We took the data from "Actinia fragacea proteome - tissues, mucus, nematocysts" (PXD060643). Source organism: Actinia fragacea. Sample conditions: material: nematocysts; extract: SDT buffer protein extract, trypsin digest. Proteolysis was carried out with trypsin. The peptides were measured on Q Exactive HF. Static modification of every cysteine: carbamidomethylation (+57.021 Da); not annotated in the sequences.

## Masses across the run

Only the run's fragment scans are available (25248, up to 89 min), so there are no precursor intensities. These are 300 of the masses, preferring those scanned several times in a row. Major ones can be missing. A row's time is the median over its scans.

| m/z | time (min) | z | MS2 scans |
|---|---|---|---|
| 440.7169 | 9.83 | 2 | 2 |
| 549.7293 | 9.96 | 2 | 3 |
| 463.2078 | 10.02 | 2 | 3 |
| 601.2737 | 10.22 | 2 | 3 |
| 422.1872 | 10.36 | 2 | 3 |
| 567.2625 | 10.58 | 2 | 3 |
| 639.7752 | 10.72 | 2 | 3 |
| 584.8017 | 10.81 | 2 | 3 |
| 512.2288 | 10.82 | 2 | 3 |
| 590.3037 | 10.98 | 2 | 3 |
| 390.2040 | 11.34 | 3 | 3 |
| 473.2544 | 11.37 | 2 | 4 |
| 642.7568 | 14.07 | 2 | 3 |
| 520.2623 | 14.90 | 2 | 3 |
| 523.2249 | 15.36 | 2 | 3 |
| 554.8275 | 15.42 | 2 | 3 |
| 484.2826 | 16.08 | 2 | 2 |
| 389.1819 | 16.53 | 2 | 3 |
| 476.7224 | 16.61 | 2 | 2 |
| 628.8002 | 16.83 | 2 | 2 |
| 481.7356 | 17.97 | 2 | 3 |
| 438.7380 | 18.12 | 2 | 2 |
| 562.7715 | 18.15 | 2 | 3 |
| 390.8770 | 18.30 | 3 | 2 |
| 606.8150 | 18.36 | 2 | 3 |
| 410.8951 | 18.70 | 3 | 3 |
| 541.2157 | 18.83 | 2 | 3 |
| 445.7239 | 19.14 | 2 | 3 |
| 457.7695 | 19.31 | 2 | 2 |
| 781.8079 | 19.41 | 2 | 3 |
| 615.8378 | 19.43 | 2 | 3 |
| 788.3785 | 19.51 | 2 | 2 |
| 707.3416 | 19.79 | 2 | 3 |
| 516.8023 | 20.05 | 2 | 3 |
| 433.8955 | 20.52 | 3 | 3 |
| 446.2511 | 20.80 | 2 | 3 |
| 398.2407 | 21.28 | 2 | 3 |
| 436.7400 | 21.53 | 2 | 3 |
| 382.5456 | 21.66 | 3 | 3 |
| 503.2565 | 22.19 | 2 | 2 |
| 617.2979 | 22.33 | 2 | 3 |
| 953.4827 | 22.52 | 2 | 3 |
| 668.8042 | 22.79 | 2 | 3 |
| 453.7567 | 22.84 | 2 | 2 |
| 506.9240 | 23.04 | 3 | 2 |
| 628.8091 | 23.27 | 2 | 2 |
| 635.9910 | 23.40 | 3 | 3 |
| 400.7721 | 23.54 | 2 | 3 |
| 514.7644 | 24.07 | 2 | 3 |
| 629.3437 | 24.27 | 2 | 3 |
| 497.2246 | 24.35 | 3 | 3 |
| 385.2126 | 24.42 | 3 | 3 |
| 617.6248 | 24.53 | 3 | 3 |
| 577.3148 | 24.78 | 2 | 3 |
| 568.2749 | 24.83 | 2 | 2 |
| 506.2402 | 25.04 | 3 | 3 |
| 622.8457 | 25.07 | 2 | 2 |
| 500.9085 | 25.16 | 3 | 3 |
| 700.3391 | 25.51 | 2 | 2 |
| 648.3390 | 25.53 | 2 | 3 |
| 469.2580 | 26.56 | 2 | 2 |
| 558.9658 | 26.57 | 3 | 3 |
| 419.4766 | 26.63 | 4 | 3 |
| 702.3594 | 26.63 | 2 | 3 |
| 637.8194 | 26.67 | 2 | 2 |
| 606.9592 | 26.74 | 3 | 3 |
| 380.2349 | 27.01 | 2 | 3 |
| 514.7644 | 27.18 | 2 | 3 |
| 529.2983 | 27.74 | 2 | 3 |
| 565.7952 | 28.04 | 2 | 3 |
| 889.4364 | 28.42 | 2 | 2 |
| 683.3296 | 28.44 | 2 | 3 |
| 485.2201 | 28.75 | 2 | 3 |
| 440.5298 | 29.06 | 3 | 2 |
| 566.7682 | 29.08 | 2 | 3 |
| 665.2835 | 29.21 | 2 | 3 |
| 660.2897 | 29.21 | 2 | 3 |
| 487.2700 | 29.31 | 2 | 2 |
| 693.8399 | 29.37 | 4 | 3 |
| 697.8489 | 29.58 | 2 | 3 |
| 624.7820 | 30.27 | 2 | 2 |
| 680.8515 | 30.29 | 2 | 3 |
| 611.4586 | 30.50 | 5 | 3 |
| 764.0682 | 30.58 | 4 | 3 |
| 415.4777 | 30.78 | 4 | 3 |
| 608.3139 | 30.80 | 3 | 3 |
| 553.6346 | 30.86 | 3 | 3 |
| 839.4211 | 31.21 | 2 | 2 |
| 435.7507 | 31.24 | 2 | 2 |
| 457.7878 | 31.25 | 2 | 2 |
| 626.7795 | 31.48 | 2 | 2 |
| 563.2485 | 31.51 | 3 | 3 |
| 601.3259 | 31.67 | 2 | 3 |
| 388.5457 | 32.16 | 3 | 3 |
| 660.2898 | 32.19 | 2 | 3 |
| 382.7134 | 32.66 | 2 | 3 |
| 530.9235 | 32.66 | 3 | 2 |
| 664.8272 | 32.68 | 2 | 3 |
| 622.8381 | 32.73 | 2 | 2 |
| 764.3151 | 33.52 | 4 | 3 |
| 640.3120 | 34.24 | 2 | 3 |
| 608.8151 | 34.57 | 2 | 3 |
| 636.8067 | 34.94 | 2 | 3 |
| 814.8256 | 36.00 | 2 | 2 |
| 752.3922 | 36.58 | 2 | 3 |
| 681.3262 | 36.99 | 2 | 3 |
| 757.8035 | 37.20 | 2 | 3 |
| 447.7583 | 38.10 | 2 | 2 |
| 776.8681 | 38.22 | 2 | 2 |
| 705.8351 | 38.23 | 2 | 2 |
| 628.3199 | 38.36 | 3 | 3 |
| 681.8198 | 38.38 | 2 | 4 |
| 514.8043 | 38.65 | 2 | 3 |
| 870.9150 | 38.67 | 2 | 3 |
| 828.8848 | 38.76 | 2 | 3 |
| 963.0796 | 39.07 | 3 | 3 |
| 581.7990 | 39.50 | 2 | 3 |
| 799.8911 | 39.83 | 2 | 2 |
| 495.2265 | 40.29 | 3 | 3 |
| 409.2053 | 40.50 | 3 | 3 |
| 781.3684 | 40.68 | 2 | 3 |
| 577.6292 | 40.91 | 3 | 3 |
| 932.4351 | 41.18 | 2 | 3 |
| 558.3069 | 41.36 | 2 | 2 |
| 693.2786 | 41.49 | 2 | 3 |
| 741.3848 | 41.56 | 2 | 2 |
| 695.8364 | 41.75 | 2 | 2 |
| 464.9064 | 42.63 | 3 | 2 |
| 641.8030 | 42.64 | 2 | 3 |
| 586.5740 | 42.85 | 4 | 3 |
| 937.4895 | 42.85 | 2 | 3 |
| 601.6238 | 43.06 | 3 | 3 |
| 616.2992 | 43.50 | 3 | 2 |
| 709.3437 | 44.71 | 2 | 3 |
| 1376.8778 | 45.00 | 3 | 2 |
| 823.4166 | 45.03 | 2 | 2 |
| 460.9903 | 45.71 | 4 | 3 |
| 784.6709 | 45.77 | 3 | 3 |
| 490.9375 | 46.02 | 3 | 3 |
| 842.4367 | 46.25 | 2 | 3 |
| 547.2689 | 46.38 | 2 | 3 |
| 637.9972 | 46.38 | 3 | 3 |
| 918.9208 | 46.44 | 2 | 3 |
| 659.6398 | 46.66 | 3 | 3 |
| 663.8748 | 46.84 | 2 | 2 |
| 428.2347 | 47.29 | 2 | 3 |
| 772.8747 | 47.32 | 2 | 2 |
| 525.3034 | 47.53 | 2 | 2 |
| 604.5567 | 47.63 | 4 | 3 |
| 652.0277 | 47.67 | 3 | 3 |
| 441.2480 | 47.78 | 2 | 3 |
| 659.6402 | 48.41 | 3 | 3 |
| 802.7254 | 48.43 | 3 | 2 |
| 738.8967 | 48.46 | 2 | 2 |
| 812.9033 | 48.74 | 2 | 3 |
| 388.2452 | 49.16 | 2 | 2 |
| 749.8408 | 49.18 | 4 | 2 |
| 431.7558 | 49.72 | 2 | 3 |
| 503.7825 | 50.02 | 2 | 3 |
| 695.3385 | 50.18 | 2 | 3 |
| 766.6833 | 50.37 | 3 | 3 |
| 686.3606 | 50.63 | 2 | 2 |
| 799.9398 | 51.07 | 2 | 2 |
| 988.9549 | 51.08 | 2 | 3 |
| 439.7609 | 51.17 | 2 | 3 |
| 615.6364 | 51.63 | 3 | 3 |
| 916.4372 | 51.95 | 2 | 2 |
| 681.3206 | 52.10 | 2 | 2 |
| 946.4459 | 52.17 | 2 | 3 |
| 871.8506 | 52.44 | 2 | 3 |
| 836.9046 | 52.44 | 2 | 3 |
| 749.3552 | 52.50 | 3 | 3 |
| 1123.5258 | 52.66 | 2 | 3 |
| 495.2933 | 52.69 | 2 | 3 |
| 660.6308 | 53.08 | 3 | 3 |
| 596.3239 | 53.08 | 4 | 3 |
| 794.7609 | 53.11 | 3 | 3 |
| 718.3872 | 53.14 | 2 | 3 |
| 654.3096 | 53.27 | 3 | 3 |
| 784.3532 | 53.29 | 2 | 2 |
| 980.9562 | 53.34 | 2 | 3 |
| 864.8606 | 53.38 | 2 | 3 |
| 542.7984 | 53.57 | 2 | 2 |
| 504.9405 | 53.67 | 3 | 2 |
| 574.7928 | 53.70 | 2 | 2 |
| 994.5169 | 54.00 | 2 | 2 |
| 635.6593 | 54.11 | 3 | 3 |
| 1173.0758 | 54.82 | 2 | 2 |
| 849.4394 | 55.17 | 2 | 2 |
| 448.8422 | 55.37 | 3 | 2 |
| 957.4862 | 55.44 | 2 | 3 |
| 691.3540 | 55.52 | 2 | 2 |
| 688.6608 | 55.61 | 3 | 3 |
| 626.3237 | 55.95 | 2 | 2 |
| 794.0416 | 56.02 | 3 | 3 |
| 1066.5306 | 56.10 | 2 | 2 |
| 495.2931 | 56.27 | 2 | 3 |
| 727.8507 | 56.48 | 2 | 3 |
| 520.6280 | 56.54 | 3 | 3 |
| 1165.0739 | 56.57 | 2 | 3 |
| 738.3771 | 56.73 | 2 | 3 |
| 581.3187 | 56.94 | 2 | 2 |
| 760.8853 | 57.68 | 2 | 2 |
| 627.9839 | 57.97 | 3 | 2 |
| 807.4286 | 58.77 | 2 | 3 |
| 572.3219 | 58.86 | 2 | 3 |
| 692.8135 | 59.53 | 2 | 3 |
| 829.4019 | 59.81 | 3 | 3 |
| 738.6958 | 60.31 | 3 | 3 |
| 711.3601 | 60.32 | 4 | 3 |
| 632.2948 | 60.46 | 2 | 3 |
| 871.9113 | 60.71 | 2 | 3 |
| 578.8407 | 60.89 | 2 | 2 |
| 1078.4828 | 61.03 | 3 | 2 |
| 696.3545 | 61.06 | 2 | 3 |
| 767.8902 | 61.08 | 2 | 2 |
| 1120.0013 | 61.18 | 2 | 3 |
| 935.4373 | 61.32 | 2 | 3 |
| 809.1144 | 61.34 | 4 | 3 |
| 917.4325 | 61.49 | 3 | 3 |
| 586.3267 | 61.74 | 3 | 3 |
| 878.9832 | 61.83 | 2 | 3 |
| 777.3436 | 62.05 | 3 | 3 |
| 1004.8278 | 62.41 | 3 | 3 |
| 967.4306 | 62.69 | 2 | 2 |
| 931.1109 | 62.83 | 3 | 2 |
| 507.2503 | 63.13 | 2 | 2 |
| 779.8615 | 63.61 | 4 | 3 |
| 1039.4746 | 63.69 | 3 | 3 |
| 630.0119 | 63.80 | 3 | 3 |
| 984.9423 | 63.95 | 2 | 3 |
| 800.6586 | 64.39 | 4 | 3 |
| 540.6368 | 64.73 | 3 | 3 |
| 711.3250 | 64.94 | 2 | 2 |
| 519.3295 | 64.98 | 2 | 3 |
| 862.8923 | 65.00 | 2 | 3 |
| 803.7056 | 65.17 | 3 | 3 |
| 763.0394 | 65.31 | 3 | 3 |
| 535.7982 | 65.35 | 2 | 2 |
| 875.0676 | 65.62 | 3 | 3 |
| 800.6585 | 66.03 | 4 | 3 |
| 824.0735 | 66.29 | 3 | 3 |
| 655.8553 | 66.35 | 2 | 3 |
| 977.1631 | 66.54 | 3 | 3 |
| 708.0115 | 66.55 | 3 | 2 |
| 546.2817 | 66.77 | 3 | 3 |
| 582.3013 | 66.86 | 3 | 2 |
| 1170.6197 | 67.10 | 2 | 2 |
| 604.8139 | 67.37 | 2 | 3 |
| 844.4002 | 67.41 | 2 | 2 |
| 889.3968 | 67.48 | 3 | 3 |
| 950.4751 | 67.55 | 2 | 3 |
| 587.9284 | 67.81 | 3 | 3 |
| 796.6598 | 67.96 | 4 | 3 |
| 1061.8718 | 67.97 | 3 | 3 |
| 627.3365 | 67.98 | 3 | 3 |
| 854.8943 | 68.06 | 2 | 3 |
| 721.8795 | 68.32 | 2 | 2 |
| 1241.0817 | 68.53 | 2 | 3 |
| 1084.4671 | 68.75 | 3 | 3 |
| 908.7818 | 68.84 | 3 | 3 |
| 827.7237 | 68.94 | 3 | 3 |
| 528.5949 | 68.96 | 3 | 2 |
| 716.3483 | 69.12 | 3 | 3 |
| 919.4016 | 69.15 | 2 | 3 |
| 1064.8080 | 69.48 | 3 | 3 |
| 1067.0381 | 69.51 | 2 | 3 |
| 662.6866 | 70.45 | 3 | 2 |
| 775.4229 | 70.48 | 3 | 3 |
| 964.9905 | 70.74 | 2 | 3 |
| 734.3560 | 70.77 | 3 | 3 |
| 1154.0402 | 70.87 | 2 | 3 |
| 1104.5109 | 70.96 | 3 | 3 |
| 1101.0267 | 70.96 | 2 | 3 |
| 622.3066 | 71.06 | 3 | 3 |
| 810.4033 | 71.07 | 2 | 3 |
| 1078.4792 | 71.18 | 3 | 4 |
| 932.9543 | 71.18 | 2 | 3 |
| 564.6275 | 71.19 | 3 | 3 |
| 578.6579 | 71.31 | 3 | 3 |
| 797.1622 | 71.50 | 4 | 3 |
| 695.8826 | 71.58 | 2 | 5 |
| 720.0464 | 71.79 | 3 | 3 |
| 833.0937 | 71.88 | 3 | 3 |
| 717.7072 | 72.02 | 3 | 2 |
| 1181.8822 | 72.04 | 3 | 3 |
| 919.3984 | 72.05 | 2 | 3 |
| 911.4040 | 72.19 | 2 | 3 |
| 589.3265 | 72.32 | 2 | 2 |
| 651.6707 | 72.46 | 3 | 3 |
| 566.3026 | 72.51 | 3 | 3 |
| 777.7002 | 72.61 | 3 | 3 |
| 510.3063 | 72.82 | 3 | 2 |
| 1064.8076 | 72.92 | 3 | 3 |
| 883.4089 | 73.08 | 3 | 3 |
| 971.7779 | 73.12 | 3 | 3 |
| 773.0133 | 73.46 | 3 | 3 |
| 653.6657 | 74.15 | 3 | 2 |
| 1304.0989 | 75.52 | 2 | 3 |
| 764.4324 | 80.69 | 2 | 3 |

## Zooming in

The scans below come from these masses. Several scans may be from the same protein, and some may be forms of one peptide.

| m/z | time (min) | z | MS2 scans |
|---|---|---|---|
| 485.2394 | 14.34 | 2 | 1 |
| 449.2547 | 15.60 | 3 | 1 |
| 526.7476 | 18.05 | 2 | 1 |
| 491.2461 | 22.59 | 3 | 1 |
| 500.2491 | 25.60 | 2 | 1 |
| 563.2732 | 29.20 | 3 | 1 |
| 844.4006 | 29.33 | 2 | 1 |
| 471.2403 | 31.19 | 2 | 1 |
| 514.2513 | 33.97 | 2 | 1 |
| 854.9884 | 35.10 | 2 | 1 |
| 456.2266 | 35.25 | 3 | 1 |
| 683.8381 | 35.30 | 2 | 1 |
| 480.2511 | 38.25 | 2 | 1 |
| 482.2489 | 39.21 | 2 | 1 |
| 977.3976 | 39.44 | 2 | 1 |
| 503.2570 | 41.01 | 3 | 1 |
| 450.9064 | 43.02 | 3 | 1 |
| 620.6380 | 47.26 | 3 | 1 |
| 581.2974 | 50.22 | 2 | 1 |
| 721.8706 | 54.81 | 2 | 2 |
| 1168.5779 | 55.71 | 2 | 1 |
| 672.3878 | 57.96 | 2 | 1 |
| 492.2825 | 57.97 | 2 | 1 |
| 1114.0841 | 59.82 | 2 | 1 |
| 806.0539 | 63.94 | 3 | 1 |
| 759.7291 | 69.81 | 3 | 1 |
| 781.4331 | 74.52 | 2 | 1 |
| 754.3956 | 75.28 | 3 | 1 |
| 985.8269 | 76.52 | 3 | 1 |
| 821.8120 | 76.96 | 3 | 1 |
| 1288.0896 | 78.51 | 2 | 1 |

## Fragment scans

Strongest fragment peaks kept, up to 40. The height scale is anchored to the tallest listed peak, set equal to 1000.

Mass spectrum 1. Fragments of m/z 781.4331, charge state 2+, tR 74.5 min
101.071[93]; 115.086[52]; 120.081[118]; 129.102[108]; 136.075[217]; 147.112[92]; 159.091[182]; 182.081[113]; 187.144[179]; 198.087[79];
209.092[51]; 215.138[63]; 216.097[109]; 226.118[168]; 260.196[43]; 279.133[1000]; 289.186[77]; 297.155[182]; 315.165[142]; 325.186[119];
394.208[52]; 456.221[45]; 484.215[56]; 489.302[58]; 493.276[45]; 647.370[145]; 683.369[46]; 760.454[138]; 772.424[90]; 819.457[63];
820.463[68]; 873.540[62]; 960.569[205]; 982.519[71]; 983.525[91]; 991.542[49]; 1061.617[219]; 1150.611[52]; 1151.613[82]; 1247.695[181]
Leading candidate: QSVWTSLISASIAAK, 99%
Source protein: Dihydropteridine reductase (LOC116299613, A0A6P8I7Z2, Actinia tenebrosa)
Interpreted peaks: a1 101.071, y1-H2O 129.102, y1 147.112, W immonium 159.091, b2-H2O 198.087, b2 216.097, y3 289.186, b3-H2O 297.155, b3 315.165, b4-NH3 484.215, y5 489.302, y7 647.370, y8 760.454, precursor-H2O++ 772.424, y9 873.540, y10 960.569, y11 1061.617, y12 1247.695

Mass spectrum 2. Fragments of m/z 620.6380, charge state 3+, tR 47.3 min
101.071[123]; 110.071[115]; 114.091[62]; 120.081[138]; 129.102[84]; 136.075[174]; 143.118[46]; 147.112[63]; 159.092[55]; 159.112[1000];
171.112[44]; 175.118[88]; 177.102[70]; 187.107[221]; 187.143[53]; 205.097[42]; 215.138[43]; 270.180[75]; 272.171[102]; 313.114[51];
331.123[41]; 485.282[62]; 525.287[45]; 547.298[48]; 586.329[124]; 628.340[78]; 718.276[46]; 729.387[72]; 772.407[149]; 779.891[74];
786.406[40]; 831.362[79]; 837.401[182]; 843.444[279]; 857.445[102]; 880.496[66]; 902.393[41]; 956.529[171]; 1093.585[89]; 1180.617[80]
Leading candidate: SVDSQYSHLAWTNVPR, 99%
Source protein: thioredoxin-dependent peroxiredoxin (LOC116290923, A0A6P8HMN3, Actinia tenebrosa)
Interpreted peaks: Q immonium 101.071, H immonium 110.071, Y immonium 136.075, W immonium 159.092, a2 159.112, y1 175.118, b2 187.107, y2 272.171, int(DSQ-H2O) 313.114, int(DSQ) 331.123, y4 485.282, y9++ 547.298, y5 586.329, y6 772.407, y13++ 779.891, y14++ 837.401, y7 843.444, y8 956.529, y9 1093.585, y10 1180.617

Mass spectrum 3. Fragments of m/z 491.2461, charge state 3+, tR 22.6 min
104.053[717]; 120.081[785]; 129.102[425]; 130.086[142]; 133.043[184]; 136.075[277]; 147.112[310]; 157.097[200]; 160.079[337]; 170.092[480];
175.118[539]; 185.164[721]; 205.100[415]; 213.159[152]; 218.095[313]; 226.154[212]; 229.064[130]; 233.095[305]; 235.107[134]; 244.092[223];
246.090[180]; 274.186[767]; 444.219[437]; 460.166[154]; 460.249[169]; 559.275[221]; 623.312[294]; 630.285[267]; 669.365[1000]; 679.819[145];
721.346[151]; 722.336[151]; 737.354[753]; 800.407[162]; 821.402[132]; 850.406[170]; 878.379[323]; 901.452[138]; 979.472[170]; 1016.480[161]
Leading candidate: IVDQDTMPKPGDR, 99%
Source protein: RNA helicase (LOC116291799, A0A6P8HGB7, Actinia tenebrosa)
Interpreted peaks: M immonium 104.053, y1 175.118, a2 185.164, b2 213.159, y4 444.219, int(DQDT) 460.166, y11++ 630.285, y6 669.365, y12++ 679.819, y7 800.407, y8 901.452, y9 1016.480

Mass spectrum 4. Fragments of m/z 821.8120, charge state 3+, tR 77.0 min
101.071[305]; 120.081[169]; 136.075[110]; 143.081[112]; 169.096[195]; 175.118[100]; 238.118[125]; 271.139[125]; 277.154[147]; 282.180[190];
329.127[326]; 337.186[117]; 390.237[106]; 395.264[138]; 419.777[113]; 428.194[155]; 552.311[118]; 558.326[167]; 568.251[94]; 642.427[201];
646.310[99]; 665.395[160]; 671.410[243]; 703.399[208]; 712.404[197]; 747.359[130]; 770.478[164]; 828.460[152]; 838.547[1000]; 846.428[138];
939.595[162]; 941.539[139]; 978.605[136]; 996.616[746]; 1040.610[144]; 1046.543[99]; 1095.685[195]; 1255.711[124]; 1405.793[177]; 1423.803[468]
Leading candidate: AAQPALLYLVPACVGTPVALALVR, 99%
Source protein: Minor histocompatibility antigen H13-like isoform X1 (LOC116287272, A0A6P8H2Y0, Actinia tenebrosa)
Interpreted peaks: Q immonium 101.071, Y immonium 136.075, b2 143.081, int(PA) 169.096, y1 175.118, b3 271.139, int(LY) 277.154, int(PAL) 282.180, int(PAC) 329.127, int(LLY) 390.237, int(PALL) 395.264, y8++ 419.777, int(VPAC) 428.194, b6 552.311, int(PALLY) 558.326, y6 642.427, b7 665.395, int(PALLYL) 671.410, y14-H2O++ 703.399, y14++ 712.404, b8 828.460, y8 838.547, y9 939.595, b9 941.539, y10-H2O 978.605, y10 996.616, b10 1040.610, y11 1095.685, y12 1255.711, y14-H2O 1405.793, y14 1423.803
Another precursor seems to contribute: QAADMILLDDNFASIVTGVEEGR/3 at m/z 822.07, with y6 646.310, y7 747.359, y8 846.428, y10 1046.543

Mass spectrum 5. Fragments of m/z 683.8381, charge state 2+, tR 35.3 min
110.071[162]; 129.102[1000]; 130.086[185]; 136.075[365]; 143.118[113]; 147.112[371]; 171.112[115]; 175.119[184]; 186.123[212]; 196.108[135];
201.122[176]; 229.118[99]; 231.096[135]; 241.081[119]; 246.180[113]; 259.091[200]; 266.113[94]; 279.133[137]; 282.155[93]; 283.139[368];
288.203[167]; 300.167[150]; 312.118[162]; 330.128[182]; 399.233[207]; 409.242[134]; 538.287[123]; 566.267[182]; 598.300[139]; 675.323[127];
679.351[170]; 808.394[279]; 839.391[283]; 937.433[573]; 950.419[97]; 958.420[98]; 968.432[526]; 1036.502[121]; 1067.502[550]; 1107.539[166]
Leading candidate: NGKVEWDEYVK, 99%
Source protein: Reticulocalbin-3 (LOC116294961, A0A6P8HQ76, Actinia tenebrosa)
Interpreted peaks: y1-H2O 129.102, y1-NH3 130.086, Y immonium 136.075, y1 147.112, int(GK) 186.123, int(VE-CO) 201.122, int(VE) 229.118, y2 246.180, b3-H2O 282.155, b3-NH3 283.139, b3 300.167, b4 399.233, y3 409.242, y4 538.287, y9++ 598.300, precursor-NH3++ 675.323, y6 839.391, y7-H2O 950.419, b8 958.420, y7 968.432, y8 1067.502

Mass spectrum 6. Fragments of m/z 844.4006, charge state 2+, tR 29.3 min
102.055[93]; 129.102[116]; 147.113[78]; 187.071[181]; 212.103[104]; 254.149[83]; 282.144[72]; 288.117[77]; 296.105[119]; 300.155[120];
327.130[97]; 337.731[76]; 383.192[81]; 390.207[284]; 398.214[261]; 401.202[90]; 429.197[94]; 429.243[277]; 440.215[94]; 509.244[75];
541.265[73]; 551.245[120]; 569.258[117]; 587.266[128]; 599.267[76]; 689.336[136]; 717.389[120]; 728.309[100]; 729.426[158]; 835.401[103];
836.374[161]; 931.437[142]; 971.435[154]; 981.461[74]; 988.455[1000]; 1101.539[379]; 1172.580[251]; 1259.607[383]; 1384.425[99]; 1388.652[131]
Leading candidate: EGIESAIGGNAYQHNK, 90%
Source protein: Dynein light chain Tctex-type 1 (LOC116292214, A0A6P8HRM8, Actinia tenebrosa)
Interpreted peaks: a1 102.055, y1-H2O 129.102, y1 147.113, b2 187.071, b3-H2O 282.144, int(ESA) 288.117, b3 300.155, y3 398.214, a4 401.202, b4 429.197, y4-NH3 509.244, b6-H2O 569.258, b6 587.266, y5 689.336, precursor-H2O++ 835.401, y8 931.437, y9-NH3 971.435, b11-H2O 981.461, y9 988.455, y10 1101.539, y11 1172.580, y12 1259.607, y13 1388.652

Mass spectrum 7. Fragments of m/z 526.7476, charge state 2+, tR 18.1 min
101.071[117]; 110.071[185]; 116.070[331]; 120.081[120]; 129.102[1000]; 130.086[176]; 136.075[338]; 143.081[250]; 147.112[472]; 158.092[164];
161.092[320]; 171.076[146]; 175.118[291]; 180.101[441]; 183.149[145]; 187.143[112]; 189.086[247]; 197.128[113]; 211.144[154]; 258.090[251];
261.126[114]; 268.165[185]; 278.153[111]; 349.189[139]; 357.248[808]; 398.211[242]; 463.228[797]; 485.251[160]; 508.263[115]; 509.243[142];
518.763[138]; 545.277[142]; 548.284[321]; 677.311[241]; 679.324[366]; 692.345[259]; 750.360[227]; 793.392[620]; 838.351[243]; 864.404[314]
Leading candidate: STNAMAQAMK, 99%
Source protein: Charged multivesicular body protein 2a-like (LOC116297379, A0A6P8I1Q4, Actinia tenebrosa)
Interpreted peaks: Q immonium 101.071, y1-H2O 129.102, y1-NH3 130.086, y1 147.112, a2 161.092, b2-H2O 171.076, b2 189.086, y2-NH3 261.126, y2 278.153, y3 349.189, y5 548.284, y6 679.324, y7 750.360, y8 864.404

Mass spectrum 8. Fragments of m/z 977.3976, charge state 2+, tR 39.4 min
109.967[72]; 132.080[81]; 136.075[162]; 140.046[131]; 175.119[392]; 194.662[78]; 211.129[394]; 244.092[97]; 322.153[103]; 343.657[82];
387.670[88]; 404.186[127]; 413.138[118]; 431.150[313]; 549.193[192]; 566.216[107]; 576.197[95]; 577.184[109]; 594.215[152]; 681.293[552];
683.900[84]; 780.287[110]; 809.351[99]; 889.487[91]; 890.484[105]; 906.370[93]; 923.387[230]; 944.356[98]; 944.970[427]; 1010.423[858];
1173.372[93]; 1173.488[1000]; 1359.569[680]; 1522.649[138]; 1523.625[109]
Leading candidate: SGGNDYWYSNQGGYNDR as its M+1 isotope, 99%
Source protein: RNA helicase (LOC116291799, A0A6P8HGB7, Actinia tenebrosa)
Interpreted peaks: Y immonium 136.075, y1 175.119, y3 404.186, b5-H2O 413.138, b5 431.150, a6 566.216, b6-H2O 576.197, b6-NH3 577.184, b6 594.215, y6 681.293, b7 780.287, y7 809.351, y8-NH3 906.370, y8 923.387, y9 1010.423, y10 1173.488, y11 1359.569, y12 1522.649

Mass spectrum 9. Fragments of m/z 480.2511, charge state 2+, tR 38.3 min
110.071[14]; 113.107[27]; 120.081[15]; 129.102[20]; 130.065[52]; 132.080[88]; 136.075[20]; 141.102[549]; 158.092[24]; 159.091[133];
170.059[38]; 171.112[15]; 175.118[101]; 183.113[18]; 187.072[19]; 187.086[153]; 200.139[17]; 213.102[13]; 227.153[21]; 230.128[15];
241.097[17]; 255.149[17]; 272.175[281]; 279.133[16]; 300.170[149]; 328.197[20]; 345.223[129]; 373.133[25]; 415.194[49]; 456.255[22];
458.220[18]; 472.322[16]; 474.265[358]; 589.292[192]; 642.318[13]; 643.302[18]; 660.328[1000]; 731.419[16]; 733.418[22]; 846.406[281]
Leading candidate: LWDDLAAR, 75%
Source protein: Uncharacterized protein LOC116289967 (LOC116289967, A0A6P8HJD0, Actinia tenebrosa), if the peptide is right
Interpreted peaks: y1-NH3 158.092, W immonium 159.091, y1 175.118, a2 272.175, b2 300.170, b3 415.194, y6-H2O 642.318, b5 643.302, y6 660.328, y7 846.406

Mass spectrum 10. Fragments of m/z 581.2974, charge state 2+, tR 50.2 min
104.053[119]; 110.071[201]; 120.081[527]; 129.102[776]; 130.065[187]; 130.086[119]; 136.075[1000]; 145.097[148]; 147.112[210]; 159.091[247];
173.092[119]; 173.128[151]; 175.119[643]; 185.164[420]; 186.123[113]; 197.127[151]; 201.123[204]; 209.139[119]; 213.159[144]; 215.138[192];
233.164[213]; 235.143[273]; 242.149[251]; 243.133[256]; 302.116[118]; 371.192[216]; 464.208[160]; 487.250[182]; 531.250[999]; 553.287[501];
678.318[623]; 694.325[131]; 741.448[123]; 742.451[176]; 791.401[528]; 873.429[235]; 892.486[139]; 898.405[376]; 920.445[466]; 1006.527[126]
Leading candidate: GAIELFPGSDR, 99%
Source protein: Uncharacterized protein LOC116296184 (LOC116296184, A0A6P8HXF8, Actinia tenebrosa)
Interpreted peaks: F immonium 120.081, y1 175.119, b3 242.149, b4 371.192, int(ELFP) 487.250, y5 531.250, y6 678.318, y7 791.401, y8 920.445

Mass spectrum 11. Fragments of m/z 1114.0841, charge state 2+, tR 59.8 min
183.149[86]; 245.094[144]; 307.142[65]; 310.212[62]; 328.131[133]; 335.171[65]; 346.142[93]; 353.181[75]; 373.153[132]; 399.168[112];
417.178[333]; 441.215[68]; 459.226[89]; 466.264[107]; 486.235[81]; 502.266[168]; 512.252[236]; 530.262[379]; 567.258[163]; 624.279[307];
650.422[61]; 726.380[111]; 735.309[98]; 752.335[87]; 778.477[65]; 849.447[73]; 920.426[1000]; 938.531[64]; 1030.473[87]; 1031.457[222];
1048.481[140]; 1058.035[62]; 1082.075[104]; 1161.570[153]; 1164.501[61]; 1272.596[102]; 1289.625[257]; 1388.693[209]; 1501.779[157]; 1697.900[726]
Leading candidate: IPMTAPVLNQIQPAQGPYCK as its M+1 isotope, 85%
Source protein: Ubiquinone biosynthesis monooxygenase COQ6, mitochondrial-like (LOC116287572, A0A6P8HBQ5, Actinia tenebrosa)
Interpreted peaks: a2 183.149, y2 307.142, int(PVL) 310.212, y4 567.258, y5 624.279, y6-NH3 735.309, y6 752.335, y8 920.426, y9-NH3 1031.457, y9 1048.481, y10 1161.570, y11-NH3 1272.596, y11 1289.625

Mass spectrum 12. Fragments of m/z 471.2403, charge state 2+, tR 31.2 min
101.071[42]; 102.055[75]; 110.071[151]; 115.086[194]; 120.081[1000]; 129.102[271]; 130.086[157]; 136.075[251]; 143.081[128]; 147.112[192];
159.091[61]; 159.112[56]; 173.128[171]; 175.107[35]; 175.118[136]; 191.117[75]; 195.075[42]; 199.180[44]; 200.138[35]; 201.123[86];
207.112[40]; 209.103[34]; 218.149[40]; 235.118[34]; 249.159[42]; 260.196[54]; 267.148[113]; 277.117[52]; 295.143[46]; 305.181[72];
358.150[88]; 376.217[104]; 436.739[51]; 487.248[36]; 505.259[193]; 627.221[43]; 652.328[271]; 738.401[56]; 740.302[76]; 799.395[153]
Leading candidate: AAFFEASAK, 99%
Source protein: GTP-binding protein Rheb-like (LOC116301553, A0A6P8III5, Actinia tenebrosa)
Interpreted peaks: E immonium 102.055, a2 115.086, F immonium 120.081, y1-H2O 129.102, y1-NH3 130.086, b2 143.081, y1 147.112, y2-H2O 200.138, y2-NH3 201.123, y2 218.149, int(FF-CO) 267.148, int(FE) 277.117, int(FF) 295.143, y3 305.181, y4 376.217, y5-H2O 487.248, y5 505.259, y6 652.328, y7 799.395

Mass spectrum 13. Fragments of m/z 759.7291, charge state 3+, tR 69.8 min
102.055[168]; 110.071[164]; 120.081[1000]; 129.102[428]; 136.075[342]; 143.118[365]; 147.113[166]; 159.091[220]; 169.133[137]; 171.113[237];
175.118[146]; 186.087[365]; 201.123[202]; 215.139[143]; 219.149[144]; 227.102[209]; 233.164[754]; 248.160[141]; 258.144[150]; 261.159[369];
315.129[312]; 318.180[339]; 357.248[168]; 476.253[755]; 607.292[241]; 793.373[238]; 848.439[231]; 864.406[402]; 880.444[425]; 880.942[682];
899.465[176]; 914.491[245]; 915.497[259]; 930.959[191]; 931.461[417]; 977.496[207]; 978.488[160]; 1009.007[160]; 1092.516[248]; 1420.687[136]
Leading candidate: LFGVTPEIEAEIEKEM[Oxidation]GQIK, 90%
Source protein: ATP synthase-coupling factor 6, mitochondrial-like (LOC116295973, A0A6P8HWS3, Actinia tenebrosa)
Interpreted peaks: E immonium 102.055, F immonium 120.081, y1-H2O 129.102, y1 147.113, a2 233.164, int(GVT) 258.144, b2 261.159, b3 318.180, y15-CH4SO++ 848.439, y15++ 880.444, y15++ M+1 880.942, y8-CH4SO 914.491, y8-CH4SO M+1 915.497, y16++ 930.959, y16++ M+1 931.461, y8 978.488, y18++ 1009.007, y12 1420.687

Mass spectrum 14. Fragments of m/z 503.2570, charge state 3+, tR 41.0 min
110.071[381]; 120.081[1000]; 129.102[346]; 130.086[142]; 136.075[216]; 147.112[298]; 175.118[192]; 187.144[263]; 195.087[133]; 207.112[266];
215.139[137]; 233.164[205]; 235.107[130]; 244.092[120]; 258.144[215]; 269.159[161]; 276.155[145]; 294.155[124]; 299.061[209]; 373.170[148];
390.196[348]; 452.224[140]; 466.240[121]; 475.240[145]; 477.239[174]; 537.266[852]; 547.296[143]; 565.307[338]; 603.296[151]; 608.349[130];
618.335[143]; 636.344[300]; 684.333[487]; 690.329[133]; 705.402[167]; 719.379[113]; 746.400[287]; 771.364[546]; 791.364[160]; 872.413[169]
Leading candidate: VGHTGLATSFFNEK, 99%
Source protein: RNA helicase (LOC116291799, A0A6P8HGB7, Actinia tenebrosa)
Interpreted peaks: H immonium 110.071, F immonium 120.081, a2 129.102, y1-NH3 130.086, y1 147.112, int(GH) 195.087, int(SF-CO) 207.112, int(SF) 235.107, int(NE) 244.092, y2-H2O 258.144, y2 276.155, b3 294.155, y3-NH3 373.170, y3 390.196, b5 452.224, b10-H2O++ 477.239, y4 537.266, b6-H2O 547.296, b6 565.307, a7 608.349, b7-H2O 618.335, b7 636.344, y5 684.333, b8-H2O 719.379, y6 771.364, y7 872.413

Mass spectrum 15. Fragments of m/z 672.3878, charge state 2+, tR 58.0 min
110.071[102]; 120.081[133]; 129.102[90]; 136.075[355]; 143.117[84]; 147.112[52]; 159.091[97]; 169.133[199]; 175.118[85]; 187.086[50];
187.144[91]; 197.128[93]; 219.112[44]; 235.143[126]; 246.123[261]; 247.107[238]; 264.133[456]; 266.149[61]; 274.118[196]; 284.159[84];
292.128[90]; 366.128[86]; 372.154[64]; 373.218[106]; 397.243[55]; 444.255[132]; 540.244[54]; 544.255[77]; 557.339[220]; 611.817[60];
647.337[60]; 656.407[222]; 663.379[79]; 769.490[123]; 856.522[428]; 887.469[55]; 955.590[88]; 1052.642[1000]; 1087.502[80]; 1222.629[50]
Leading candidate: QYPVSLVLAPTR, 99%
Source protein: RNA helicase (LOC116291799, A0A6P8HGB7, Actinia tenebrosa)
Interpreted peaks: Y immonium 136.075, int(PV-CO) 169.133, y1 175.118, int(PV) 197.128, a2 264.133, int(PVS-H2O) 266.149, b2-H2O 274.118, int(PVS) 284.159, b2 292.128, b3-NH3 372.154, y3 373.218, int(PVSL) 397.243, y4 444.255, y5 557.339, y6 656.407, precursor-H2O++ 663.379, y7 769.490, y8 856.522, y9 955.590, y10 1052.642

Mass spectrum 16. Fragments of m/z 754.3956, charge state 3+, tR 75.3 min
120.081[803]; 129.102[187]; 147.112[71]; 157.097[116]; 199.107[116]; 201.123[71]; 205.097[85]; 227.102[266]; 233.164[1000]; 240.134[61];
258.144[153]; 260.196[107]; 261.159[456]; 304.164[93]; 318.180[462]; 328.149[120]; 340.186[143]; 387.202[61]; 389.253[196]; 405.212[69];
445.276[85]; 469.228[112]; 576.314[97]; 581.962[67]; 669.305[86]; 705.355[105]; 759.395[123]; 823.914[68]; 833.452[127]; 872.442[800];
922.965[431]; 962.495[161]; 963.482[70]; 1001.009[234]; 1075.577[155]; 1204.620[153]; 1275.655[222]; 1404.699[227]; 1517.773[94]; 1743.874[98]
Against scan 13, the neutral mass is about 16.00 Da lighter. The peaks in common include that scan's b2, b3 and y1. Shifted by that mass, divided by the ion's charge: that scan's y8 to 962.495, y12 to 1404.699, y15++ to 872.442, y16++ to 922.965, y18++ to 1001.009.
Leading candidate: LFGVTPEIEAEIEKEMGQIK, 99%
Source protein: ATP synthase-coupling factor 6, mitochondrial-like (LOC116295973, A0A6P8HWS3, Actinia tenebrosa)
Interpreted peaks: F immonium 120.081, y1-H2O 129.102, y1 147.112, int(GV) 157.097, int(TP) 199.107, int(VT) 201.123, int(FG) 205.097, int(PE) 227.102, a2 233.164, int(EK-H2O) 240.134, int(EK) 258.144, y2 260.196, b2 261.159, int(FGV) 304.164, b3 318.180, int(TPE) 328.149, int(PEI) 340.186, int(FGVT) 405.212, y4 445.276, int(PEIE) 469.228, y5 576.314, int(PEIEAE) 669.305, y6 705.355, y13++ 759.395, y14++ 823.914, y7 833.452, y15++ 872.442, y16++ 922.965, y8 962.495, y18++ 1001.009, y9 1075.577, y10 1204.620, y11 1275.655, y12 1404.699, y13 1517.773, y15 1743.874

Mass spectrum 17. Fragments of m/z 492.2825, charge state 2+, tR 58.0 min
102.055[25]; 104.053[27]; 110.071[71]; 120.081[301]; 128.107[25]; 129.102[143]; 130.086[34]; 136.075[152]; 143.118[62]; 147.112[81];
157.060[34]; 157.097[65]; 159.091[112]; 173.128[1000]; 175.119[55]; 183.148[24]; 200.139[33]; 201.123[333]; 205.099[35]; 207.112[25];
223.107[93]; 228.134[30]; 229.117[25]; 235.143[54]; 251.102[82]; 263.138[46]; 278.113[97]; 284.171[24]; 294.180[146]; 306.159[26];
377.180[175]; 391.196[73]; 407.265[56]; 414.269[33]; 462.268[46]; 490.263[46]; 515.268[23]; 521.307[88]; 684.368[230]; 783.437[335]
Leading candidate: SLVYNLFK, 99%
Source protein: Uncharacterized protein LOC116308503 (LOC116308503, A0A6P8JAQ1, Actinia tenebrosa)
Interpreted peaks: F immonium 120.081, y1-H2O 129.102, y1-NH3 130.086, Y immonium 136.075, y1 147.112, a2 173.128, int(NL-CO) 200.139, b2 201.123, int(NL) 228.134, int(VY-CO) 235.143, int(VY) 263.138, int(YN) 278.113, y2 294.180, int(VYN) 377.180, int(YNL) 391.196, y3 407.265, int(LVYN) 490.263, y4 521.307, y5 684.368, y6 783.437

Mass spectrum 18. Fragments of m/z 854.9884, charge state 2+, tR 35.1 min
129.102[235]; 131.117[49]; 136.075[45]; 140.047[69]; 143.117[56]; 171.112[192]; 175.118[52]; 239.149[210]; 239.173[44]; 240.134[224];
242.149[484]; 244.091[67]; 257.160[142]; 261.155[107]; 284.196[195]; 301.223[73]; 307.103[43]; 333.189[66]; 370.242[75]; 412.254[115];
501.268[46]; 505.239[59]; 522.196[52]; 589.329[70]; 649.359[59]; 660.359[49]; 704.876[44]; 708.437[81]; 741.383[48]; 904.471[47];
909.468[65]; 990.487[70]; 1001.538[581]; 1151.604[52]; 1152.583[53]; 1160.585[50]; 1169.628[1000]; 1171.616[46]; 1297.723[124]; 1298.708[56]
Leading candidate: AVIQKPAPPFAGTAVNK, 99%
Source protein: thioredoxin-dependent peroxiredoxin (LOC116290923, A0A6P8HMN3, Actinia tenebrosa)
Interpreted peaks: y1-H2O 129.102, a2 143.117, b2 171.112, int(IQ) 242.149, int(QK) 257.160, y2 261.155, b3 284.196, int(IQK) 370.242, b4 412.254, y10++ 501.268, y6 589.329, y13++ 649.359, y7 660.359, y14-NH3++ 704.876, b7 708.437, y10 1001.538, y12 1169.628, y13 1297.723

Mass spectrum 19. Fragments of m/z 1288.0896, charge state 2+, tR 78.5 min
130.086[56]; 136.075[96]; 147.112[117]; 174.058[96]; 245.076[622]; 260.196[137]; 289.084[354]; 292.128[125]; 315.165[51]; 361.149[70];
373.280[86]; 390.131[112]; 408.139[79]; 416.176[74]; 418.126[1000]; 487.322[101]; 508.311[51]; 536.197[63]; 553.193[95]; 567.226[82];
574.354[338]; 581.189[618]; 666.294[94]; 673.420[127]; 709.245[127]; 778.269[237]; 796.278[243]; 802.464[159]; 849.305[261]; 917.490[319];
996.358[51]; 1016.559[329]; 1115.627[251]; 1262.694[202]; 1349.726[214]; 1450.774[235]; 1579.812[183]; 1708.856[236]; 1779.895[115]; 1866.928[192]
Leading candidate: [Acetyl]-MDEYQSAEETSFVVDEVSNIIK, 99%
Source protein: Dynein light chain Tctex-type 1 (LOC116292214, A0A6P8HRM8, Actinia tenebrosa)
Interpreted peaks: y1-NH3 130.086, Y immonium 136.075, y1 147.112, b1 174.058, int(DE) 245.076, y2 260.196, b2 289.084, int(YQ) 292.128, int(SNI) 315.165, y3 373.280, a3 390.131, int(DEY) 408.139, int(QSAE) 416.176, b3 418.126, y4 487.322, int(DEYQ) 536.197, a4 553.193, y5 574.354, b4 581.189, y6 673.420, b5 709.245, b6-H2O 778.269, b6 796.278, y7 802.464, b7-H2O 849.305, y8 917.490, b8 996.358, y9 1016.559, y10 1115.627, y11 1262.694, y12 1349.726, y13 1450.774, y14 1579.812, y15 1708.856, y16 1779.895, y17 1866.928

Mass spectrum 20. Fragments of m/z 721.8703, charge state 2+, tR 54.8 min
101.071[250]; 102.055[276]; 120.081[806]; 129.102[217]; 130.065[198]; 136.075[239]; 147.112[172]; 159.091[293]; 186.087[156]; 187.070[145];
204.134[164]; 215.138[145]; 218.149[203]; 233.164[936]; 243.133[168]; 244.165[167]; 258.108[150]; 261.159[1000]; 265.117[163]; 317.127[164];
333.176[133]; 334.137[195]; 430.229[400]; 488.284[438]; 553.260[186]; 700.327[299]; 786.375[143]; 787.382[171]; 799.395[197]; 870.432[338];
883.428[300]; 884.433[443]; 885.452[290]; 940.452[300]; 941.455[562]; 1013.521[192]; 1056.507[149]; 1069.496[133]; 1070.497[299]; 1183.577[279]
Leading candidate: IFLEGPPQMPDAK, 99%
Source protein: RNA helicase (LOC116291799, A0A6P8HGB7, Actinia tenebrosa)
Interpreted peaks: Q immonium 101.071, E immonium 102.055, F immonium 120.081, y1-H2O 129.102, y1 147.112, int(EG) 187.070, int(LE-CO) 215.138, y2 218.149, a2 233.164, int(LE) 243.133, b2 261.159, y3 333.176, y4 430.229, y7 786.375, y8 883.428, y9 940.452, y10 1069.496

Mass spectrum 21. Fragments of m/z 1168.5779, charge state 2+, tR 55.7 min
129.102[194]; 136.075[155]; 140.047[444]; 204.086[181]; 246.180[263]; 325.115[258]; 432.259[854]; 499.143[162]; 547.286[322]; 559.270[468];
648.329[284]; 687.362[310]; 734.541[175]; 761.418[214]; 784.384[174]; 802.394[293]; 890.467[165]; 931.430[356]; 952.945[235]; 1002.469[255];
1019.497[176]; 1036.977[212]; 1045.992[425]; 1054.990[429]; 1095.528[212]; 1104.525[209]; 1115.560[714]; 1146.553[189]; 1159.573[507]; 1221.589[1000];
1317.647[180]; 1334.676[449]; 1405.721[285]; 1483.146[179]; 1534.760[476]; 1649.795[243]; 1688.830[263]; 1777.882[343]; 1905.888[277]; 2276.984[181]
Leading candidate: KVDTDKDEAITTEELTDWVK, 99%
Source protein: Reticulocalbin-3 (LOC116294961, A0A6P8HQ76, Actinia tenebrosa)
Interpreted peaks: y1-H2O 129.102, y2 246.180, y3 432.259, y4 547.286, b5 559.270, y5 648.329, b6 687.362, y6 761.418, b7-H2O 784.384, b7 802.394, y7 890.467, b8 931.430, b17++ 952.945, b9 1002.469, y8 1019.497, b18-H2O++ 1036.977, b18++ 1045.992, y18++ 1054.990, b19++ 1095.528, y19++ 1104.525, b10 1115.560, precursor-H2O++ 1159.573, y10 1221.589, b12 1317.647, y11 1334.676, y12 1405.721, y13 1534.760, y14 1649.795, b15 1688.830, y15 1777.882

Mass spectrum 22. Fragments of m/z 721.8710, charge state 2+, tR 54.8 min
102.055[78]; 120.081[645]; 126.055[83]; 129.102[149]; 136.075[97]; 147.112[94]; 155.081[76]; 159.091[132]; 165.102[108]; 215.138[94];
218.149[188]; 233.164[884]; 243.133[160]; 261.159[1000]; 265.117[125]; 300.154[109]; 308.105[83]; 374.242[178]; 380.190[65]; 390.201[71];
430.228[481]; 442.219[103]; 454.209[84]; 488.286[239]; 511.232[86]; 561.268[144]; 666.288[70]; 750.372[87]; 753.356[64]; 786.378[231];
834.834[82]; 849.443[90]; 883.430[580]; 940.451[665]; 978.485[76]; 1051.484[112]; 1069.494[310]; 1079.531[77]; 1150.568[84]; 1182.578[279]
Same precursor as scan 20 and at about the same time. The peaks in common include that scan's b2, y1, y2, y4, y7, y8, y9 and y10.
Leading candidate: IFLEGPPQMPDAK, 99%
Source protein: RNA helicase (LOC116291799, A0A6P8HGB7, Actinia tenebrosa)
Interpreted peaks: E immonium 102.055, F immonium 120.081, y1-H2O 129.102, y1 147.112, int(GP) 155.081, int(LE-CO) 215.138, y2 218.149, a2 233.164, int(LE) 243.133, b2 261.159, int(LEG) 300.154, b3 374.242, int(GPPQ) 380.190, int(FLE) 390.201, y4 430.228, y8++ 442.219, int(PPQM) 454.209, y5 561.268, int(PPQMPD) 666.288, y7 786.378, y8 883.430, y9 940.451, y10-H2O 1051.484, y10 1069.494, y11 1182.578
Another precursor seems to contribute: EYATEVDVDFVR/2 at m/z 721.85, with y6 750.372, y7 849.443, y8 978.485, y9 1079.531, y10 1150.568

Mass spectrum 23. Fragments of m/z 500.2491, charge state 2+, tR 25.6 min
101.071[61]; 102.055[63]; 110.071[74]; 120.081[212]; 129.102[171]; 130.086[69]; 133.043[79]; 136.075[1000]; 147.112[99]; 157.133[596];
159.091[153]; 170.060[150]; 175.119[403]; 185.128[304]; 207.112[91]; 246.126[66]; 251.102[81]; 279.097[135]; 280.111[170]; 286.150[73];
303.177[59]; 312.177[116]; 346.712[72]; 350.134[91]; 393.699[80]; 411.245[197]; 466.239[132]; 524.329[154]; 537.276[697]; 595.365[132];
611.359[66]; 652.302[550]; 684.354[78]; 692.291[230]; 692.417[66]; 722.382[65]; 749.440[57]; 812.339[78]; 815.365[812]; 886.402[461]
Leading candidate: LAYDAYQR, 99%
Source protein: Endothelin-converting enzyme 1-like isoform X1 (LOC116304220, A0A6P8IU97, Actinia tenebrosa)
Interpreted peaks: Q immonium 101.071, Y immonium 136.075, a2 157.133, y1 175.119, b2 185.128, int(YD-CO) 251.102, int(YD) 279.097, y2-NH3 286.150, y2 303.177, int(AYD) 350.134, y3 466.239, y4 537.276, y5 652.302, y6 815.365, y7 886.402
Another precursor seems to contribute: QEYDESGPAIVHR/3 at m/z 500.91, with y2 312.177, y3 411.245, y4 524.329, y5 595.365, y6 692.417, y7 749.440

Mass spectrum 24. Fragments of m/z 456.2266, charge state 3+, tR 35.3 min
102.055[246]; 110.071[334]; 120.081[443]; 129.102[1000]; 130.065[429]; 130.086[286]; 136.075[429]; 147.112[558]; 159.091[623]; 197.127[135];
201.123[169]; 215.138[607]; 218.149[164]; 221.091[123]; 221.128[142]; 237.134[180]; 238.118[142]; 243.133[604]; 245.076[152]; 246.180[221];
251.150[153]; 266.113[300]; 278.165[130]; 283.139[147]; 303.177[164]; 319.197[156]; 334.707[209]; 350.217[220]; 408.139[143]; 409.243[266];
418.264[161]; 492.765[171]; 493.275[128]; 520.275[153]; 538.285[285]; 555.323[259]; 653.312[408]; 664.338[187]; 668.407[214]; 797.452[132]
The same neutral mass as scan 5, in a different charge state and at about the same time. The peaks in common include scan 5's y1, y2, y3 and y4.
Leading candidate: NGKVEWDEYVK, 99%
Source protein: Reticulocalbin-3 (LOC116294961, A0A6P8HQ76, Actinia tenebrosa)
Interpreted peaks: E immonium 102.055, y1-H2O 129.102, y1-NH3 130.086, Y immonium 136.075, y1 147.112, W immonium 159.091, y2 246.180, b3-NH3 283.139, int(DEY) 408.139, y3 409.243, y4-H2O 520.275, y4 538.285, y5 653.312

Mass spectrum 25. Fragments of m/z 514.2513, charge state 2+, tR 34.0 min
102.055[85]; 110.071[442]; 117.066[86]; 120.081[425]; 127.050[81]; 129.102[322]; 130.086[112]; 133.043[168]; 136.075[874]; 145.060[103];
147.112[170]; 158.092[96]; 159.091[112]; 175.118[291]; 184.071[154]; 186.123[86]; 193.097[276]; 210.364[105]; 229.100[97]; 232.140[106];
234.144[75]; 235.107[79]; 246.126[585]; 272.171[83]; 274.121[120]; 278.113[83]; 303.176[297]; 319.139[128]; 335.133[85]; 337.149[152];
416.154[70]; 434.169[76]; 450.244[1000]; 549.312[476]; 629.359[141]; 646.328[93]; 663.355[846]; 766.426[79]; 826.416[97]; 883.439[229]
Leading candidate: GSGYNVFAGR, 99%
Source protein: Neuferricin-like (LOC116300332, A0A6P8IF01, Actinia tenebrosa)
Interpreted peaks: a2 117.066, F immonium 120.081, b2-H2O 127.050, Y immonium 136.075, b2 145.060, y1-NH3 158.092, y1 175.118, b3-H2O 184.071, y2 232.140, int(YN) 278.113, y3 303.176, int(GYN) 335.133, y4 450.244, y5 549.312, y6-NH3 646.328, y6 663.355, y7 826.416, y8 883.439

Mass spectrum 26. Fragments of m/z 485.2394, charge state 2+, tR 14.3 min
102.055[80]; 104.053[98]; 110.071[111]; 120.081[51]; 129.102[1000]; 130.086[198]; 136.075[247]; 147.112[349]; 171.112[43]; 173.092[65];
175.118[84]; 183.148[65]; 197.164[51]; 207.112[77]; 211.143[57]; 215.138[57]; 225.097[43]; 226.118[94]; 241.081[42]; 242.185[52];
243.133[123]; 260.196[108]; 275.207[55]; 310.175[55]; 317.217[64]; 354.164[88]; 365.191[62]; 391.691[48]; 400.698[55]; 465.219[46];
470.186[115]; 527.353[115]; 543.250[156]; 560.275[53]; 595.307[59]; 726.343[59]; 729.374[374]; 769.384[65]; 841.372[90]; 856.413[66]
Leading candidate: unidentified

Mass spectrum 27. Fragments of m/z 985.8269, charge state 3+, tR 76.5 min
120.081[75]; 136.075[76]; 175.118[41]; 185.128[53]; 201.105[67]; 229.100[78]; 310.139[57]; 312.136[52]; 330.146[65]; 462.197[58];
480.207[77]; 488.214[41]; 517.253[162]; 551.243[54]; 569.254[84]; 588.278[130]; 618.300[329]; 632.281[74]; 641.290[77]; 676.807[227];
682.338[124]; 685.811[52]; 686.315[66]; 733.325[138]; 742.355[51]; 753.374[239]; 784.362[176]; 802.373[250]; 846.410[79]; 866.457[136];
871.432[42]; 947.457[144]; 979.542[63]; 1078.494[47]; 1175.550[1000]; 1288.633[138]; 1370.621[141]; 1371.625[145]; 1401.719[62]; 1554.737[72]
Leading candidate: GLGMEGSGLPPDSTALAILPMTLDTPMNR, 99%
Source protein: Dihydropteridine reductase (LOC116299613, A0A6P8I7Z2, Actinia tenebrosa)
Interpreted peaks: y1 175.118, int(AL) 185.128, int(PM-CO) 201.105, int(PM) 229.100, int(PPD) 310.139, int(PMT-H2O) 312.136, int(PMT) 330.146, b5 488.214, y4 517.253, int(PPDSTA) 569.254, y10++ 588.278, y5 618.300, y6 733.325, b9-H2O 784.362, b9 802.373, y7 846.410, y8 947.457, y9 1078.494, y10 1175.550, y11 1288.633, b15 1370.621, b15 M+1 1371.625, y12 1401.719, b17 1554.737

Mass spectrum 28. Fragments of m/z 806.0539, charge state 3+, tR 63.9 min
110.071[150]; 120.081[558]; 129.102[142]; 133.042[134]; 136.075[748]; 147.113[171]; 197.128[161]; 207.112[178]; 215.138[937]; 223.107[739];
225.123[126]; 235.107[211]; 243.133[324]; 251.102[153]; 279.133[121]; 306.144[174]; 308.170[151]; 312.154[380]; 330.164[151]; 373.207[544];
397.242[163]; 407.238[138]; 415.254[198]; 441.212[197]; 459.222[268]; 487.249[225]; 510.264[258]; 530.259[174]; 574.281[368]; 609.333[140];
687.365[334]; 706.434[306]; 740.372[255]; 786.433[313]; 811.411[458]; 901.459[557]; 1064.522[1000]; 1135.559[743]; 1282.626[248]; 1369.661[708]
Leading candidate: GHLVPAQTYSYDCIAMVSTFR, 90%
Source protein: Uncharacterized protein LOC116296184 (LOC116296184, A0A6P8HXF8, Actinia tenebrosa)
Interpreted peaks: H immonium 110.071, F immonium 120.081, C(cam) immonium 133.042, Y immonium 136.075, b3 308.170, b4 407.238, y4 510.264, y5 609.333, y6 740.372, y7 811.411

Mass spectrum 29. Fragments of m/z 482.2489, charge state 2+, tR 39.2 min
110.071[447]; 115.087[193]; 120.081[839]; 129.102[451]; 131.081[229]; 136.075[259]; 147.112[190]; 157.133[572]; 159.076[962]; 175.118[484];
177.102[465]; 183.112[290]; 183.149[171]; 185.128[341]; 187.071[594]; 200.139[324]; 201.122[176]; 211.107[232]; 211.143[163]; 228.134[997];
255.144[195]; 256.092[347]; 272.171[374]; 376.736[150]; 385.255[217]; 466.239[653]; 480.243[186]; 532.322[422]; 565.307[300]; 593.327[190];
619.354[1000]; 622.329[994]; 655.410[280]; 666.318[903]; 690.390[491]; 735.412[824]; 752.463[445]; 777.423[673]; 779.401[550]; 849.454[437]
Leading candidate: DASASFIPR, 99%
Source protein: Uncharacterized protein LOC116288646 (LOC116288646, A0A6P8H4Q4, Actinia tenebrosa)
Interpreted peaks: F immonium 120.081, a2 159.076, y1 175.118, b2 187.071, y2-NH3 255.144, b3-H2O 256.092, y2 272.171, y3 385.255, y4 532.322, y5 619.354, y6 690.390, y7 777.423
Another precursor seems to contribute: INLGVGAYR/2 at m/z 481.78, with b2 228.134, y4 466.239, y5 565.307, y6 622.329, y7 735.412, y8 849.454

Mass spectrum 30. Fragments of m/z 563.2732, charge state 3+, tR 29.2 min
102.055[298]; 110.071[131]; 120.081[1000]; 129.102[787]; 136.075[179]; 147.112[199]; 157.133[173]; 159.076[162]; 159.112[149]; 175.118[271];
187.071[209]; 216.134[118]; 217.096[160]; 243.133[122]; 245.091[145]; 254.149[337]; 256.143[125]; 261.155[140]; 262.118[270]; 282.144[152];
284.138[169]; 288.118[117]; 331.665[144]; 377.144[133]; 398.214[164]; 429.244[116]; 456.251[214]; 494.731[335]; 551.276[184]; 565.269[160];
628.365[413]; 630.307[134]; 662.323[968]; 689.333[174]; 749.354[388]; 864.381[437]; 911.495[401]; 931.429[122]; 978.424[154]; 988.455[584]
The same neutral mass as scan 6, in a different charge state and at about the same time. Recurring here: that scan's b2, y1, y3, y5, y8 and y9.
Leading candidate: EGIESAIGGNAYQHNK, 99%
Source protein: Dynein light chain Tctex-type 1 (LOC116292214, A0A6P8HRM8, Actinia tenebrosa)
Interpreted peaks: a1 102.055, H immonium 110.071, y1-H2O 129.102, Y immonium 136.075, y1 147.112, a2 159.076, b2 187.071, y2 261.155, b3-H2O 282.144, int(ESA) 288.118, y3 398.214, y9++ 494.731, y10++ 551.276, y12++ 630.307, y5 689.333, y8 931.429, y9 988.455

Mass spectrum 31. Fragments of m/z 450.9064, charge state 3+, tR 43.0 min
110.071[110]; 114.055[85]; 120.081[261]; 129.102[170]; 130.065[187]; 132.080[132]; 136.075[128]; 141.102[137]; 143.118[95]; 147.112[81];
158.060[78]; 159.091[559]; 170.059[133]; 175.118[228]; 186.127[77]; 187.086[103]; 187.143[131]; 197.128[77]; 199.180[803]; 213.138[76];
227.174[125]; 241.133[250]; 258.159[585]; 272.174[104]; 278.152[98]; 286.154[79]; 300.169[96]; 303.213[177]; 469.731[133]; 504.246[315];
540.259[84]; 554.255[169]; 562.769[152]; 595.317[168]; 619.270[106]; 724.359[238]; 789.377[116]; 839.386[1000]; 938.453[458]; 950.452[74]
Leading candidate: IIWVDEYEKR, 99%
Source protein: RNA helicase (LOC116291799, A0A6P8HGB7, Actinia tenebrosa)
Interpreted peaks: Y immonium 136.075, W immonium 159.091, y1 175.118, a2 199.180, b2 227.174, int(WV-CO) 258.159, int(IW-CO) 272.174, int(WV) 286.154, int(IW) 300.169, y2 303.213, y7++ 469.731, y8-NH3++ 554.255, y8++ 562.769, y4 595.317, y5 724.359, y6 839.386, y7 938.453

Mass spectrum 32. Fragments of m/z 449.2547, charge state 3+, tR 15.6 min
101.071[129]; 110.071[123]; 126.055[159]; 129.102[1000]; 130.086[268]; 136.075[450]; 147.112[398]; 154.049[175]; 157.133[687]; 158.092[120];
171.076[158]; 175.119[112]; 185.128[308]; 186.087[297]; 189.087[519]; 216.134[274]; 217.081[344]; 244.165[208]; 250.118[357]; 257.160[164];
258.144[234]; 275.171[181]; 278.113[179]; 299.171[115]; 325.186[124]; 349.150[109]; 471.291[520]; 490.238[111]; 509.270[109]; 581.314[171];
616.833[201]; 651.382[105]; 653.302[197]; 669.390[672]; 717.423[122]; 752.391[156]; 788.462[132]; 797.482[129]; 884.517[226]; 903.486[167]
Leading candidate: LANYSKPTPVQK, 99%
Source protein: RNA helicase (LOC116291799, A0A6P8HGB7, Actinia tenebrosa)
Interpreted peaks: Q immonium 101.071, y1-H2O 129.102, y1-NH3 130.086, Y immonium 136.075, y1 147.112, a2 157.133, int(AN-CO) 158.092, b2 185.128, int(AN) 186.087, int(SK) 216.134, int(NY-CO) 250.118, y2-H2O 257.160, y2-NH3 258.144, y2 275.171, int(NY) 278.113, b3 299.171, int(PVQ) 325.186, int(ANY) 349.150, y4 471.291, y10++ 581.314, y11++ 616.833, y6-H2O 651.382, y6 669.390, y7 797.482, y8 884.517

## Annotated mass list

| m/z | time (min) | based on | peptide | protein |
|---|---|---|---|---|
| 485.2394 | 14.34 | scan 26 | unassigned | - |
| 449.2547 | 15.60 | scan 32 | LANYSKPTPVQK | RNA helicase (A0A6P8HGB7) |
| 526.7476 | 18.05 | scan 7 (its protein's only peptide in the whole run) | STNAMAQAMK | Charged multivesicular body protein 2a-like (A0A6P8I1Q4) (rests on one peptide) |
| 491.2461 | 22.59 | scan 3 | IVDQDTMPKPGDR | RNA helicase (A0A6P8HGB7) |
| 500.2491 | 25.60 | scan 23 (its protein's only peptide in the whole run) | LAYDAYQR | Endothelin-converting enzyme 1-like isoform X1 (A0A6P8IU97) (rests on one peptide) |
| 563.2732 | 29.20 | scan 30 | EGIESAIGGNAYQHNK | Dynein light chain Tctex-type 1 (A0A6P8HRM8) |
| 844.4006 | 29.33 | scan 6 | EGIESAIGGNAYQHNK | Dynein light chain Tctex-type 1 (A0A6P8HRM8) |
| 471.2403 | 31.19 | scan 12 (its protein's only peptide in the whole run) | AAFFEASAK | GTP-binding protein Rheb-like (A0A6P8III5) (rests on one peptide) |
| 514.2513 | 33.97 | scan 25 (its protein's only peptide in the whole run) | GSGYNVFAGR | Neuferricin-like (A0A6P8IF01) (rests on one peptide) |
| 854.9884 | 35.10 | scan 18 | AVIQKPAPPFAGTAVNK | thioredoxin-dependent peroxiredoxin (A0A6P8HMN3) |
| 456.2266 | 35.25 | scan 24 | NGKVEWDEYVK | Reticulocalbin-3 (A0A6P8HQ76) |
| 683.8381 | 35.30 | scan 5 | NGKVEWDEYVK | Reticulocalbin-3 (A0A6P8HQ76) |
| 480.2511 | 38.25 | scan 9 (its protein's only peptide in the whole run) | LWDDLAAR (uncertain) | Uncharacterized protein LOC116289967 (A0A6P8HJD0), if the peptide is right (rests on one peptide) |
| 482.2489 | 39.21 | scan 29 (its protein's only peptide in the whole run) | DASASFIPR | Uncharacterized protein LOC116288646 (A0A6P8H4Q4) (rests on one peptide) |
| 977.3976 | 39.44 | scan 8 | SGGNDYWYSNQGGYNDR as its M+1 isotope | RNA helicase (A0A6P8HGB7) |
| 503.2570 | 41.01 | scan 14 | VGHTGLATSFFNEK | RNA helicase (A0A6P8HGB7) |
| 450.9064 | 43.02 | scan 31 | IIWVDEYEKR | RNA helicase (A0A6P8HGB7) |
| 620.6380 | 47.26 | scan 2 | SVDSQYSHLAWTNVPR | thioredoxin-dependent peroxiredoxin (A0A6P8HMN3) |
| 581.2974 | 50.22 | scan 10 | GAIELFPGSDR | Uncharacterized protein LOC116296184 (A0A6P8HXF8) |
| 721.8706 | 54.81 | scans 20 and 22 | IFLEGPPQMPDAK | RNA helicase (A0A6P8HGB7) |
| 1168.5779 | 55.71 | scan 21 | KVDTDKDEAITTEELTDWVK | Reticulocalbin-3 (A0A6P8HQ76) |
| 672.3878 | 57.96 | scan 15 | QYPVSLVLAPTR | RNA helicase (A0A6P8HGB7) |
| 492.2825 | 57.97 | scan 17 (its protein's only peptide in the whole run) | SLVYNLFK | Uncharacterized protein LOC116308503 (A0A6P8JAQ1) (rests on one peptide) |
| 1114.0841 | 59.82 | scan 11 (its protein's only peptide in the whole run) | IPMTAPVLNQIQPAQGPYCK as its M+1 isotope | Ubiquinone biosynthesis monooxygenase COQ6, mitochondrial-like (A0A6P8HBQ5) (rests on one peptide) |
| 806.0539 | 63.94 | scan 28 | GHLVPAQTYSYDCIAMVSTFR | Uncharacterized protein LOC116296184 (A0A6P8HXF8) |
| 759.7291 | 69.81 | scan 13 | LFGVTPEIEAEIEKEM[Oxidation]GQIK | ATP synthase-coupling factor 6, mitochondrial-like (A0A6P8HWS3) |
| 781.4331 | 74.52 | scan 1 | QSVWTSLISASIAAK | Dihydropteridine reductase (A0A6P8I7Z2) |
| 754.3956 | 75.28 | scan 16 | LFGVTPEIEAEIEKEMGQIK | ATP synthase-coupling factor 6, mitochondrial-like (A0A6P8HWS3) |
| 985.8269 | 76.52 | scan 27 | GLGMEGSGLPPDSTALAILPMTLDTPMNR | Dihydropteridine reductase (A0A6P8I7Z2) |
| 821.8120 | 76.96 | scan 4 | AAQPALLYLVPACVGTPVALALVR | Minor histocompatibility antigen H13-like isoform X1 (A0A6P8H2Y0) |
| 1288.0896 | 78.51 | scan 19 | [Acetyl]-MDEYQSAEETSFVVDEVSNIIK | Dynein light chain Tctex-type 1 (A0A6P8HRM8) |

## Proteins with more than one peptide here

- Scans 1 and 27: 2 peptides of Dihydropteridine reductase (LOC116299613, A0A6P8I7Z2, Actinia tenebrosa). These scans cover residues 107-121 and 160-188 of its 244 residues.
- Scans 2 and 18: 2 peptides of thioredoxin-dependent peroxiredoxin (LOC116290923, A0A6P8HMN3, Actinia tenebrosa). These scans cover residues 51-67 and 122-137 of its 244 residues.
- Scans 3, 8, 14, 15, 20, 22, 31 and 32: 7 peptides of RNA helicase (LOC116291799, A0A6P8HGB7, Actinia tenebrosa). These scans cover residues 118-134, 205-216, 250-262, 269-280, 368-380, 423-432 and 539-552 of its 654 residues.
- Scans 5, 21 and 24: 2 peptides of Reticulocalbin-3 (LOC116294961, A0A6P8HQ76, Actinia tenebrosa). These scans cover residues 80-99 and 122-132 of its 310 residues.
- Scans 6, 19 and 30: 2 peptides of Dynein light chain Tctex-type 1 (LOC116292214, A0A6P8HRM8, Actinia tenebrosa). These scans cover residues 1-38 of its 113 residues.
- Scans 10 and 28: 2 peptides of Uncharacterized protein LOC116296184 (LOC116296184, A0A6P8HXF8, Actinia tenebrosa). These scans cover residues 161-181 and 309-319 of its 346 residues.